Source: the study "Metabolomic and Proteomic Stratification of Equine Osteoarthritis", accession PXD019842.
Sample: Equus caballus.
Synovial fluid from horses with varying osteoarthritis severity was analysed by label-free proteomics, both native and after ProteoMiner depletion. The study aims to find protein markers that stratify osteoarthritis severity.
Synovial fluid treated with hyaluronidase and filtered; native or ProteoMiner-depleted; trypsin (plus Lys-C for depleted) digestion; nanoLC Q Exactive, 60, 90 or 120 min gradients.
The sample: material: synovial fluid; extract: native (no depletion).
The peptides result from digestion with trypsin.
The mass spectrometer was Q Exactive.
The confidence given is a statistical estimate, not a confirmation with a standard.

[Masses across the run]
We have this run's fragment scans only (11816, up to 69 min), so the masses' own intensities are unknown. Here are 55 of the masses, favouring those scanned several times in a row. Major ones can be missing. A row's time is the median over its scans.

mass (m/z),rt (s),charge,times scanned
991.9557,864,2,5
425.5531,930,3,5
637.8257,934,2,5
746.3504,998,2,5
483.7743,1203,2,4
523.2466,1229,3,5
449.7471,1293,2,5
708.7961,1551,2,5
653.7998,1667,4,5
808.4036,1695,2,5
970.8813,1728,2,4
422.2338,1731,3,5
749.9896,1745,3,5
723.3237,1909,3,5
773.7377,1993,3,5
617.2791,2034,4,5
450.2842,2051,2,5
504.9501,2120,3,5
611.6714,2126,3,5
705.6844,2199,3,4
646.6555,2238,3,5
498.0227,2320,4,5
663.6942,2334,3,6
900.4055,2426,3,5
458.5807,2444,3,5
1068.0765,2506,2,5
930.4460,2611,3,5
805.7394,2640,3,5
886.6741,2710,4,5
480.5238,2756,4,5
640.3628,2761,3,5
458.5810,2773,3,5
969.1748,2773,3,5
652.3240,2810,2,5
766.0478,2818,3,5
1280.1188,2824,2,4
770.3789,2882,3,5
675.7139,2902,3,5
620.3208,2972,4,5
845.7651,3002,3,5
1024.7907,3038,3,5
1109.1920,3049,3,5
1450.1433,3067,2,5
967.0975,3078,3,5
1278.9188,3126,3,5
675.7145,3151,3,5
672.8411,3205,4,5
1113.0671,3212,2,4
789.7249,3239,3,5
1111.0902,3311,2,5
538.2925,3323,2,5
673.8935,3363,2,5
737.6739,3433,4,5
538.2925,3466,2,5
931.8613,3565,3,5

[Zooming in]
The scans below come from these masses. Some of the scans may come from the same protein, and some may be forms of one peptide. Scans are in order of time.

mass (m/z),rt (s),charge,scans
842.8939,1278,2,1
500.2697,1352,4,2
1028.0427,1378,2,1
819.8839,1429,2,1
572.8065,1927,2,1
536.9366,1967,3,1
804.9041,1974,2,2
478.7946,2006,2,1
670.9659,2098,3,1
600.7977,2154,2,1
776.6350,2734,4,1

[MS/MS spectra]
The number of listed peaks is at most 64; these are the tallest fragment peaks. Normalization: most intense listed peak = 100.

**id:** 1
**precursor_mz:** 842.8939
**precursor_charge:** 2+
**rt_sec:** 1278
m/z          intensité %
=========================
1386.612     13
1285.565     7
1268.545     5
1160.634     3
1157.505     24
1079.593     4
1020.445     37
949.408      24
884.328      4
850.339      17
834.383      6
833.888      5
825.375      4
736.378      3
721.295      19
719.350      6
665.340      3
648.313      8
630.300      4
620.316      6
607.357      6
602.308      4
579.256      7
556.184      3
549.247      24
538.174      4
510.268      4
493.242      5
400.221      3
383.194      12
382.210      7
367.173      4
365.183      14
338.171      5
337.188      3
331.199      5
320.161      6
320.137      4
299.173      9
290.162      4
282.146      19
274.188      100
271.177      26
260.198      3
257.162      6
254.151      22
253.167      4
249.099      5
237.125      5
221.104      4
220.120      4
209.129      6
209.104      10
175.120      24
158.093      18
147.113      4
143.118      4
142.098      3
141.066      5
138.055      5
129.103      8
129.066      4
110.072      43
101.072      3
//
Matched peaks: none
Proposed sequence: no peptide assigned

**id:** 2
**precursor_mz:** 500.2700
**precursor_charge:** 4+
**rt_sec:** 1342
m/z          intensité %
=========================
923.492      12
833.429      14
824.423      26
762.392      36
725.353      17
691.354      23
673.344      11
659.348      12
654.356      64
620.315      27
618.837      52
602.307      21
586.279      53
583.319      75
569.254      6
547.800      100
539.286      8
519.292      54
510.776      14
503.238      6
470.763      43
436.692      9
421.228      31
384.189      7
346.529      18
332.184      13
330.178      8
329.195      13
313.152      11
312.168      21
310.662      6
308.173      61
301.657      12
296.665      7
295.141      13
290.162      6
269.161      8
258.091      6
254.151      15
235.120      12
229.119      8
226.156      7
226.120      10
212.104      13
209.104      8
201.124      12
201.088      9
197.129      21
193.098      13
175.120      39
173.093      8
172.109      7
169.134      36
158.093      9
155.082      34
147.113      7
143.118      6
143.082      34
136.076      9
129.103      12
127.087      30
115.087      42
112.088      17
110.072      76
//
Matched peaks: 547.800 = y10++ | 110.072 = Imm-H | 583.319 = y11++ | 654.356 = y13++ | 308.173 = b3+ | 519.292 = y9++ | 586.279 = y5+ | 618.837 = y12++ | 470.763 = y8++ | 115.087 = AA-CO internal | 175.120 = y1+ | 169.134 = PV-CO internal | 762.392 = b8+ | 155.082 = GP internal | 143.082 = AA internal | 421.228 = y7++ | 127.087 = GP-CO internal | 620.315 = b6+ | 824.423 = y7-NH3+ | 691.354 = b7+ | 197.129 = PV internal | 602.307 = b6-H2O+ | 312.168 = y3-NH3+ | 346.529 = y9+++ | 112.088 = Imm-R-NH3 | 725.353 = y6-NH3+ | 254.151 = GPV internal | 833.429 = b9+ | 510.776 = y9-NH3++ | 295.141 = PNT-H2O internal | 212.104 = PN internal | 329.195 = y3+ | 923.492 = y8-NH3+ | 301.657 = b6-H2O++ | 235.120 = HP internal | 673.344 = b7-H2O+ | 313.152 = PNT internal | 226.120 = AGP internal | 158.093 = y1-NH3+ | 173.093 = TA internal | 539.286 = y10-NH3++ | 209.104 = AH internal | 384.189 = PNTA internal | 290.162 = b3-H2O+ | 310.662 = b6++ | 143.118 = a2+ | 258.091 = PC(+57.02) internal | 569.254 = y5-NH3+
Proposed sequence: VAHPNTAAAAGPVVRPC(+57.02)PGR 0.99
Source protein: Alpha-2-HS-glycoprotein (AHSG, A0A5F5Q0V8)

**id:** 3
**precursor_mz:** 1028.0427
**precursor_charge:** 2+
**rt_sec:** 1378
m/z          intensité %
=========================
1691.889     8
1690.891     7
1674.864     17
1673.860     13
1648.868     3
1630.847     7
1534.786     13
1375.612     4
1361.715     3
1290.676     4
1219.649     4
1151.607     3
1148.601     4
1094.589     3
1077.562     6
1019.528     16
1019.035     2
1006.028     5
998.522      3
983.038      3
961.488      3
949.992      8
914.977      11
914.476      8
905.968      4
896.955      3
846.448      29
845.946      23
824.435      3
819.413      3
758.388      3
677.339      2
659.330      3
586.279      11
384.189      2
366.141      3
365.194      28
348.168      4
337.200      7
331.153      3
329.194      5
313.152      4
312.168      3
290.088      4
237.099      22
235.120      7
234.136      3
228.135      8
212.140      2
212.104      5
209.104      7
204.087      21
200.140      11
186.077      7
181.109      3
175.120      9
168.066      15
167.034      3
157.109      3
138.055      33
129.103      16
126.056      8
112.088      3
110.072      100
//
Matched peaks: 110.072 = Imm-H | 846.448 = y17++ iso1 | 365.194 = b3+ | 845.946 = y17++ | 1674.864 = y17-NH3+ iso1 | 1019.528 = parent-NH3++ | 129.103 = a1+ | 1673.860 = y17-NH3+ | 586.279 = y5+ | 200.140 = a2+ | 914.977 = y18++ iso1 | 175.120 = y1+ | 228.135 = b2+ | 914.476 = y18++ | 1691.889 = y17+ iso1 | 949.992 = y19++ | 235.120 = HP internal | 337.200 = a3+ | 209.104 = AH internal | 1690.891 = y17+ | 1077.562 = y10-NH3+ | 329.194 = y3+ | 212.104 = PN internal | 905.968 = y18-NH3++ | 1219.649 = y12-NH3+ | 1148.601 = y11-NH3+ | 313.152 = PNT internal | 1290.676 = y13-NH3+ | 312.168 = y3-NH3+ | 112.088 = Imm-R-NH3 | 1094.589 = y10+ | 181.109 = AH-CO internal | 961.488 = b10+ | 1361.715 = y14-NH3+ | 659.330 = b6-H2O+ | 157.109 = y1-H2O+ | 819.413 = b8+ | 384.189 = PNTA internal | 677.339 = b6+ | 1019.035 = parent-H2O++
Proposed sequence: (+57.02)-VAHPNTAAAAGPVVRPC(+57.02)PGR 0.40
Source protein: Alpha-2-HS-glycoprotein (AHSG, A0A5F5Q0V8), if the peptide is right

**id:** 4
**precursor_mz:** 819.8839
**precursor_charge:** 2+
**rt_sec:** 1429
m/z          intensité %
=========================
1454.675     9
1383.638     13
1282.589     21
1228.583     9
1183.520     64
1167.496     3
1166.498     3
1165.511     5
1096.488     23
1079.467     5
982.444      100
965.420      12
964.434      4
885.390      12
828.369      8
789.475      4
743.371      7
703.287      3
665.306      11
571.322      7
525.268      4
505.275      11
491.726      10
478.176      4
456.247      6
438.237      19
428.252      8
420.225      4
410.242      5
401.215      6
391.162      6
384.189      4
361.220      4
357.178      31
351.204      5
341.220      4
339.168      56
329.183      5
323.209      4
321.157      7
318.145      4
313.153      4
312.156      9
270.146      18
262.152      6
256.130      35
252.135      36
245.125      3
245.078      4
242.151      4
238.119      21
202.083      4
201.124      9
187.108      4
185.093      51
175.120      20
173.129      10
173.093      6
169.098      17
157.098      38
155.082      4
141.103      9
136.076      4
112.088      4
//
Matched peaks: 982.444 = y9+ | 1183.520 = y11+ | 339.168 = b4-H2O+ | 185.093 = b2+ | 157.098 = a2+ | 252.135 = PAT-H2O internal | 256.130 = b3+ | 357.178 = b4+ | 1096.488 = y10+ | 1282.589 = y12+ | 238.119 = b3-H2O+ | 175.120 = y1+ | 438.237 = b5-H2O+ | 270.146 = PAT internal | 169.098 = PA internal | 1383.638 = y13+ | 885.390 = y8+ | 965.420 = y9-NH3+ | 505.275 = y5+ | 665.306 = y6+ | 173.129 = TV-CO internal | 491.726 = y9++ | 201.124 = TV internal | 141.103 = PA-CO internal | 1454.675 = y14+ | 428.252 = a5+ | 828.369 = y7+ | 173.093 = AT internal | 456.247 = b5+ | 262.152 = y2+ | 1165.511 = y11-H2O+ | 1079.467 = y10-NH3+ | 329.183 = a4+ | 155.082 = PG internal | 202.083 = SN internal | 525.268 = b6-H2O+ | 964.434 = y9-H2O+ | 112.088 = Imm-R-NH3 | 136.076 = Imm-Y | 187.108 = VS internal | 361.220 = y3+ | 318.145 = PGY internal | 478.176 = PGYC(+57.02) internal | 245.125 = y2-NH3+ | 1167.496 = y11-NH3+ iso1 | 1166.498 = y11-NH3+
Proposed sequence: SPATVSNPGYC(+57.02)GSVSR 0.99
Source protein: Uncharacterized protein (LOC100068317, A0A3Q2KXN9)

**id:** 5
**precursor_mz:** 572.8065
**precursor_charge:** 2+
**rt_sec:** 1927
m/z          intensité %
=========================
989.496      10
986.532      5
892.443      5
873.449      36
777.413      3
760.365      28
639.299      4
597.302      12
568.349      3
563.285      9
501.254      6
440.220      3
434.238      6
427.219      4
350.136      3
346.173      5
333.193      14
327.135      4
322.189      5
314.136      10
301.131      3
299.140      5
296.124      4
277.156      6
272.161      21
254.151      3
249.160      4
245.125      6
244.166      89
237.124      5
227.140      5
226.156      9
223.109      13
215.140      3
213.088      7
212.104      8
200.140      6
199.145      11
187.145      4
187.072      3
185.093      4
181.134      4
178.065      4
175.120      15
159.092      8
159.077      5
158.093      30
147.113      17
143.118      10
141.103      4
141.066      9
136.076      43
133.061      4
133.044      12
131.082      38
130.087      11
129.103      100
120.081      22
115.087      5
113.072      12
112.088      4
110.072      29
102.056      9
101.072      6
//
Matched peaks: 244.166 = a2+ | 136.076 = Imm-Y | 131.082 = a1+ | 873.449 = y7+ | 158.093 = y1-NH3+ | 760.365 = y6+ | 272.161 = b2+ | 175.120 = y1+ | 597.302 = y5+ | 434.238 = y4+ | 277.156 = IY internal | 245.125 = y2-NH3+ | 299.140 = YY-CO internal | 986.532 = y8+ | 159.077 = b1+ | 346.173 = y3-NH3+ | 327.135 = YY internal | 249.160 = IY-CO internal | 112.088 = Imm-R-NH3 | 440.220 = IYY internal | 254.151 = b2-H2O+
Proposed sequence: (+57.02)-TLIYYATSR 0.85
Source protein: Immmunoglobulin lambda light chain variable region (IGL, A0A0A1E944)

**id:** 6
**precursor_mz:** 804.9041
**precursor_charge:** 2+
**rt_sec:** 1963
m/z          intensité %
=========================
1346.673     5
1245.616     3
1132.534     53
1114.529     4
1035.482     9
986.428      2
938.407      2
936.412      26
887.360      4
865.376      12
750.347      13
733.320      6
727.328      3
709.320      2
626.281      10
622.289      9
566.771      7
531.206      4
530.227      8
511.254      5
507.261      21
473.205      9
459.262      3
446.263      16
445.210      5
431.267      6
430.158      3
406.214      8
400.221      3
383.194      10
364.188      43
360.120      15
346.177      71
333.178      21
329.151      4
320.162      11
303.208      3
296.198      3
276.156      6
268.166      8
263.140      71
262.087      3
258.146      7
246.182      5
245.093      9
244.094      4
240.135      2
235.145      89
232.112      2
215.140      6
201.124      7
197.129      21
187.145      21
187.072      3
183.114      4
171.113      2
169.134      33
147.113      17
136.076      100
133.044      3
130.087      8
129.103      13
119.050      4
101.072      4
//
Matched peaks: 136.076 = Imm-Y | 235.145 = a2+ | 263.140 = b2+ | 346.177 = b3-H2O+ | 1132.534 = y10+ | 364.188 = b3+ | 169.134 = PV-CO internal | 936.412 = y8+ | 507.261 = y4+ | 187.145 = TL-CO internal | 197.129 = PV internal | 147.113 = y1+ | 750.347 = y6+ | 129.103 = y1-H2O+ | 865.376 = y7+ | 383.194 = PVAD internal | 626.281 = PVADQD internal | 622.289 = y5+ | 1035.482 = y9+ | 268.166 = PVA internal | 130.087 = y1-NH3+ | 406.214 = y3+ | 566.771 = y10++ | 201.124 = VT internal | 215.140 = TL internal | 733.320 = y6-NH3+ | 511.254 = PVADQ internal | 246.182 = y2+ | 1346.673 = y12+ | 244.094 = DQ internal | 1114.529 = y10-H2O+ | 183.114 = VT-H2O internal | 101.072 = Imm-Q | 430.158 = ADQD internal | 133.044 = Imm-C(cam) | 187.072 = AD internal | 459.262 = b4-H2O+ | 262.087 = TC(+57.02) internal | 1245.616 = y11+ | 171.113 = VA internal
Proposed sequence: YVTLPVADQDTC(+57.02)VK 0.99
Source protein: Haptoglobin (LOC100067869, F6XWM5)

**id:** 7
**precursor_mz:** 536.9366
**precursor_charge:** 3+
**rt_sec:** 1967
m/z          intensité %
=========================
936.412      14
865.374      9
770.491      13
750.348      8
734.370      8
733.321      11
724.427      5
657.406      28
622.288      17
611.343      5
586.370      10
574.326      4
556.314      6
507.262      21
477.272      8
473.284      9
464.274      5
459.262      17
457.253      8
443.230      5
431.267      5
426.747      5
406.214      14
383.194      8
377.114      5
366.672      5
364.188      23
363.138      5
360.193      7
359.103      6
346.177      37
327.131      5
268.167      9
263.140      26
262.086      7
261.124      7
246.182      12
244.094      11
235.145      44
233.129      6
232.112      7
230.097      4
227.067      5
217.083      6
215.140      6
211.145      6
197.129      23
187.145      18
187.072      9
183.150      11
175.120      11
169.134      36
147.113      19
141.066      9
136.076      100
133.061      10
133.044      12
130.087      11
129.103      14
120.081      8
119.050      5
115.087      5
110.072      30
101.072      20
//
Same neutral mass as scan 6, in a different charge state and at about the same time. Recurring here: that scan's y1+, y2+, y3+, y4+, y5+, y6+, y7+ and y8+.
Matched peaks: 136.076 = Imm-Y | 235.145 = a2+ | 346.177 = b3-H2O+ | 169.134 = PV-CO internal | 263.140 = b2+ | 364.188 = b3+ | 197.129 = PV internal | 507.262 = y4+ | 101.072 = Imm-Q | 147.113 = y1+ | 187.145 = TL-CO internal | 622.288 = y5+ | 459.262 = b4-H2O+ | 936.412 = y8+ | 406.214 = y3+ | 129.103 = y1-H2O+ | 246.182 = y2+ | 133.044 = Imm-C(cam) | 244.094 = DQ internal | 733.321 = y6-NH3+ | 130.087 = y1-NH3+ | 865.374 = y7+ | 187.072 = AD internal | 268.167 = PVA internal | 750.348 = y6+ | 383.194 = PVAD internal | 477.272 = b4+ | 262.086 = TC(+57.02) internal | 217.083 = DT internal | 359.103 = DTC(+57.02)-H2O internal | 215.140 = TL internal | 556.314 = b5-H2O+ | 377.114 = DTC(+57.02) internal | 366.672 = y6-H2O++ | 574.326 = b5+
Proposed sequence: YVTLPVADQDTC(+57.02)VK 0.99
Source protein: Haptoglobin (LOC100067869, F6XWM5)
Probable second peptide in the scan: LPC(+57.02)SENHLALALNR (3+), giving 175.120 = y1+ | 211.145 = b2+ | 473.284 = y4+ | 586.370 = y5+ | 657.406 = y6+ | 770.491 = y7+

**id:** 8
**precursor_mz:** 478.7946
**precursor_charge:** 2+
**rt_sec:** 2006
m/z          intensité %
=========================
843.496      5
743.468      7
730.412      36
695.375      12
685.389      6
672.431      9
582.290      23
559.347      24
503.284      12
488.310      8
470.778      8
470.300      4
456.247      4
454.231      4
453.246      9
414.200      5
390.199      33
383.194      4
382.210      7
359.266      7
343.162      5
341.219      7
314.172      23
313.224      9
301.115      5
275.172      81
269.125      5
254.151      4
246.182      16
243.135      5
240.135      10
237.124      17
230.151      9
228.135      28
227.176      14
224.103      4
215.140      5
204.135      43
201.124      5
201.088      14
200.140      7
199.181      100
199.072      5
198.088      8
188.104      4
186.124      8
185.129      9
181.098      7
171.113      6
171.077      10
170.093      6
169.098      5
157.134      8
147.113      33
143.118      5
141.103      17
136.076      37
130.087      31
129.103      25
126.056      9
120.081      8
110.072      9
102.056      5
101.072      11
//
Matched peaks: 199.181 = a2+ | 730.412 = y7+ | 390.199 = y3+ | 147.113 = y1+ | 130.087 = y1-NH3+ | 228.135 = IGG internal | 129.103 = y1-H2O+ | 227.176 = b2+ | 503.284 = y4+ | 313.224 = a4+ | 341.219 = b4+ | 200.140 = y2-H2O+ | 843.496 = y8+ | 201.124 = y2-NH3+ | 456.247 = GLLD(+57.02) internal
Proposed sequence: IIGGLLD(+57.02)AK 0.60
Source protein: Haptoglobin (LOC100067869, F6XWM5), if the peptide is right

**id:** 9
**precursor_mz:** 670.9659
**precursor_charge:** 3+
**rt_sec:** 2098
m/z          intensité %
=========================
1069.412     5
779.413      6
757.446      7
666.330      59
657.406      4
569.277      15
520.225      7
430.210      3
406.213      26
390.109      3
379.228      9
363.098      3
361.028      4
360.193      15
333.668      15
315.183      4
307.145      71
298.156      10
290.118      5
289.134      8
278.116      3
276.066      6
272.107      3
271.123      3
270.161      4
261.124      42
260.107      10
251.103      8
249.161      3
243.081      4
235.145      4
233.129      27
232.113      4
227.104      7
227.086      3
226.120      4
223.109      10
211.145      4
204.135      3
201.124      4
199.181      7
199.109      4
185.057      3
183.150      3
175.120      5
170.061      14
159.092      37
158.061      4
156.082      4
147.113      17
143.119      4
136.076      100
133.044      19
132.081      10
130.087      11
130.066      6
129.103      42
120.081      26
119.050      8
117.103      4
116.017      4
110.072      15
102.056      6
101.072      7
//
Matched peaks: 136.076 = Imm-Y | 307.145 = y2+ | 666.330 = y5+ | 129.103 = y1-H2O+ | 261.124 = PY internal | 159.092 = Imm-W | 233.129 = PY-CO internal | 406.213 = y3+ | 133.044 = Imm-C(cam) | 147.113 = y1+ | 360.193 = PYV internal | 569.277 = y4+ | 333.668 = y5++ | 130.087 = y1-NH3+ | 298.156 = b2-NH3+ | 260.107 = VC(+57.02) internal | 223.109 = SY-CO internal | 289.134 = y2-H2O+ | 251.103 = SY internal | 520.225 = PYVC(+57.02) internal | 779.413 = y6+ | 276.066 = C(+57.02)D internal | 1069.412 = b8+ | 290.118 = y2-NH3+ | 315.183 = b2+ | 211.145 = LP internal | 232.113 = VC(+57.02)-CO internal | 430.210 = b3+ | 390.109 = NC(+57.02)D internal | 363.098 = C(+57.02)DS internal | 278.116 = YN internal | 183.150 = LP-CO internal
Proposed sequence: WKDYNC(+57.02)DSYLPYVC(+57.02)K 0.99
Source protein: Uncharacterized protein (LOC100068317, A0A3Q2KXN9)

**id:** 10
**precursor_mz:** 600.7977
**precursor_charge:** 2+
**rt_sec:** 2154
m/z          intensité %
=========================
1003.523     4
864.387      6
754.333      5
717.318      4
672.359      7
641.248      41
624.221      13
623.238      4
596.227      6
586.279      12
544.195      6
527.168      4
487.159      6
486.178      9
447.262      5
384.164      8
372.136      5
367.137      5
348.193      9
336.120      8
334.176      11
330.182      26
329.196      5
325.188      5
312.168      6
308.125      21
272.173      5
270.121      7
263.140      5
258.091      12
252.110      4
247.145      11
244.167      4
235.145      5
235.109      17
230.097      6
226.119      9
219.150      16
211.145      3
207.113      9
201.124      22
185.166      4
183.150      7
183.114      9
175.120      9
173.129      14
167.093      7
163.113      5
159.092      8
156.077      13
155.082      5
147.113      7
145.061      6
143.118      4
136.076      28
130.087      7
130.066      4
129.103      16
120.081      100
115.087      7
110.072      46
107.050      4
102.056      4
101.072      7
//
Matched peaks: 120.081 = Imm-F | 110.072 = Imm-H | 641.248 = y5+ | 330.182 = b3-H2O+ | 201.124 = b2+ | 235.109 = SF internal | 219.150 = FV-CO internal | 173.129 = a2+ | 156.077 = y1+ | 624.221 = y5-NH3+ | 258.091 = PC(+57.02) internal | 334.176 = SFV internal | 247.145 = FV internal | 348.193 = b3+ | 183.114 = b2-H2O+ | 207.113 = SF-CO internal | 486.178 = PC(+57.02)NN internal | 384.164 = y3+ | 270.121 = y2+ | 183.150 = IP-CO internal | 544.195 = y4+ | 230.097 = PC(+57.02)-CO internal | 754.333 = y6+ | 372.136 = PC(+57.02)N internal | 447.262 = b4+ | 367.137 = y3-NH3+ | 527.168 = y4-NH3+ | 252.110 = y2-H2O+ | 211.145 = IP internal
Proposed sequence: ISFVIPC(+57.02)NNH 0.99
Source protein: Stimulator of chondrosis 1 (SCRG1, A0A9L0QZC9)

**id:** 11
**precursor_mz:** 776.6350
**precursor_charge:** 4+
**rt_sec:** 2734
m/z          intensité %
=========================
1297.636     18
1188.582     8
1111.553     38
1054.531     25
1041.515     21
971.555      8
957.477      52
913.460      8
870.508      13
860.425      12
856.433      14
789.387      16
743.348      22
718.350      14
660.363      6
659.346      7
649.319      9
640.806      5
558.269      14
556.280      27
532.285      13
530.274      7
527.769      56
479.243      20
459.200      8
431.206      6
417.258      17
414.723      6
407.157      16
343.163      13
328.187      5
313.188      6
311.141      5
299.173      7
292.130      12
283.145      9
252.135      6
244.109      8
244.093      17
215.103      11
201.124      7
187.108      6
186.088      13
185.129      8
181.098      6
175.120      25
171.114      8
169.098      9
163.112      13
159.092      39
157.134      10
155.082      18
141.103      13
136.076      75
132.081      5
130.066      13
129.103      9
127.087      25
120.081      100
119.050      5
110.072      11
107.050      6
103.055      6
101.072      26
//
Matched peaks: 120.081 = Imm-F | 136.076 = Imm-Y | 527.769 = y10++ | 957.477 = y9+ | 159.092 = Imm-W | 1111.553 = y11+ | 556.280 = y11++ | 101.072 = Imm-Q | 1054.531 = y10+ | 127.087 = GP-CO internal | 175.120 = y1+ | 743.348 = b8+ | 1041.515 = b11+ | 479.243 = y9++ | 1297.636 = y12+ | 155.082 = GP internal | 244.093 = QD internal | 417.258 = y3+ | 789.387 = y7+ | 407.157 = YQD internal | 856.433 = b9+ | 718.350 = y6+ | 558.269 = b5+ | 141.103 = PA-CO internal | 532.285 = y4+ | 186.088 = GQ internal | 343.163 = QDV internal | 292.130 = YQ internal | 860.425 = y8+ | 215.103 = DV internal | 110.072 = Imm-H | 157.134 = AL-CO internal | 649.319 = y12++ | 283.145 = FY-CO internal | 169.098 = PA internal | 459.200 = b4+ | 1188.582 = b12+ | 185.129 = AL internal | 244.109 = WG internal | 913.460 = b10+ | 171.114 = LG internal | 530.274 = a5+ | 299.173 = LGQ internal | 431.206 = a4+ | 252.135 = GPP internal | 187.108 = DV-CO internal | 328.187 = DVL internal | 640.806 = y12-NH3++ | 311.141 = FY internal
Proposed sequence: FSSHVGGALGQFYQDVLWGPPAAADDNKR 0.99
Source protein: Inter-alpha-trypsin inhibitor heavy chain 4 (ITIH4, A0A3Q2H3F6)

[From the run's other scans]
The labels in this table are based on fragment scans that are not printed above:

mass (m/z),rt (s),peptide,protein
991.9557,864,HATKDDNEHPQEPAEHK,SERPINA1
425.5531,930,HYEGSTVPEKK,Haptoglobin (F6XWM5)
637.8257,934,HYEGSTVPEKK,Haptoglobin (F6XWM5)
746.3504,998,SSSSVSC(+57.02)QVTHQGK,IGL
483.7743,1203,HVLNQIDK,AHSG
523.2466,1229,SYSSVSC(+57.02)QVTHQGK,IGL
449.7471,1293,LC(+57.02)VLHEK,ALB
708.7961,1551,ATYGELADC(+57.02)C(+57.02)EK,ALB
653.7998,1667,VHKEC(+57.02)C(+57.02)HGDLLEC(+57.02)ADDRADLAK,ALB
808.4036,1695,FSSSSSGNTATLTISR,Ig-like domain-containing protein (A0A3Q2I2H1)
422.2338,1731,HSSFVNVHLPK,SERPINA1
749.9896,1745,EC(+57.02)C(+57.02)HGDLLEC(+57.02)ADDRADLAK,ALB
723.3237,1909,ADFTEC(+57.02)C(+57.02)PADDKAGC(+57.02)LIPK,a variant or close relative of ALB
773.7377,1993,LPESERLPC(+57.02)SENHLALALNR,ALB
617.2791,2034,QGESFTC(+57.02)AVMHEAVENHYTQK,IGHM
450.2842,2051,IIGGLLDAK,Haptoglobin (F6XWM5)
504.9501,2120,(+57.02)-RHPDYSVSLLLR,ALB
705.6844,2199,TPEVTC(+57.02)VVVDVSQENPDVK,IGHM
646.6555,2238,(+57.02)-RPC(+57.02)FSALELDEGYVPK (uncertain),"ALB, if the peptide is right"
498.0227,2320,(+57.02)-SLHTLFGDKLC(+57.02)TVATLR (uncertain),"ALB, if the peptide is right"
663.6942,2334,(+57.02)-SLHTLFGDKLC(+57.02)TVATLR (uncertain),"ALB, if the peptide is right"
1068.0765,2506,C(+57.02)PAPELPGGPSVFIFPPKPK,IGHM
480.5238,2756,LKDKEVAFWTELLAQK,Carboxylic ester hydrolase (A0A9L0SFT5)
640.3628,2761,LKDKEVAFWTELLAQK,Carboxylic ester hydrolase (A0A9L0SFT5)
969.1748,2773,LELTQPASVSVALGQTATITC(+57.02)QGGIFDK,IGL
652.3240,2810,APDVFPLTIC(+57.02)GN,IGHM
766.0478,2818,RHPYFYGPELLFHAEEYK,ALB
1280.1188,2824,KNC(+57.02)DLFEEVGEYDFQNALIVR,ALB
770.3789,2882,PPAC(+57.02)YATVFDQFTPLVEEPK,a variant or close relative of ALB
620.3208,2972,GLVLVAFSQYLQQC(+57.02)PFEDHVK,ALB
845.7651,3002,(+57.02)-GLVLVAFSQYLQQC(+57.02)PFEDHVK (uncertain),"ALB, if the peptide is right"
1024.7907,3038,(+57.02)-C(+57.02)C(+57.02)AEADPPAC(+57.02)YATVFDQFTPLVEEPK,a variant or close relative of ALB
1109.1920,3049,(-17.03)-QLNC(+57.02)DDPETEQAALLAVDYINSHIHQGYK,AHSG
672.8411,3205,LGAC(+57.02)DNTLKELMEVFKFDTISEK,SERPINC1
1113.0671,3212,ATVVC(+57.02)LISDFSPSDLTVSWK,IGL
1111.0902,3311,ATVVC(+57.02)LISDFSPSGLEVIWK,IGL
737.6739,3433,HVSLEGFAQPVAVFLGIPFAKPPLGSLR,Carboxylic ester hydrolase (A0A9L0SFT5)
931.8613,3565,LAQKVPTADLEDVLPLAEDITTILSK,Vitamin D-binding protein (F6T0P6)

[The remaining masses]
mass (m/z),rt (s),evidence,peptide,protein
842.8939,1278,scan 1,unknown,-
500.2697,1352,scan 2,VAHPNTAAAAGPVVRPC(+57.02)PGR,AHSG
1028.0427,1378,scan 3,(+57.02)-VAHPNTAAAAGPVVRPC(+57.02)PGR (only a guess),"AHSG, if the peptide is right"
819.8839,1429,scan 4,SPATVSNPGYC(+57.02)GSVSR,Uncharacterized protein (A0A3Q2KXN9)
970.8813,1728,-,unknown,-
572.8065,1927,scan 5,(+57.02)-TLIYYATSR,IGL
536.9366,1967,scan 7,YVTLPVADQDTC(+57.02)VK,Haptoglobin (F6XWM5)
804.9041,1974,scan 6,YVTLPVADQDTC(+57.02)VK,Haptoglobin (F6XWM5)
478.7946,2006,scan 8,IIGGLLD(+57.02)AK (uncertain),"Haptoglobin (F6XWM5), if the peptide is right"
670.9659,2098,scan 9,WKDYNC(+57.02)DSYLPYVC(+57.02)K,Uncharacterized protein (A0A3Q2KXN9)
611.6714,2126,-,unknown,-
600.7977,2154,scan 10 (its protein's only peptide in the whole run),ISFVIPC(+57.02)NNH,SCRG1 (rests on one peptide)
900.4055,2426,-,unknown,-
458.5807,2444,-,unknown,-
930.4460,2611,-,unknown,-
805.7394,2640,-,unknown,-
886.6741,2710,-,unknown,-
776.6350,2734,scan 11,FSSHVGGALGQFYQDVLWGPPAAADDNKR,ITIH4
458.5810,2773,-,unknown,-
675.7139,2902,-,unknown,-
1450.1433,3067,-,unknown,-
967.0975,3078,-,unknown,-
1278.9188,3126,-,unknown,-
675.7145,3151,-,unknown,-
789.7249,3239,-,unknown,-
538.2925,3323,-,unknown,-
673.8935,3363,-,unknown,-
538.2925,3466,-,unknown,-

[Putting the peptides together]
- Scans 4 and 9: 2 peptides of Uncharacterized protein (LOC100068317, A0A3Q2KXN9). These scans cover residues 136-151 and 158-172 of its 175 residues.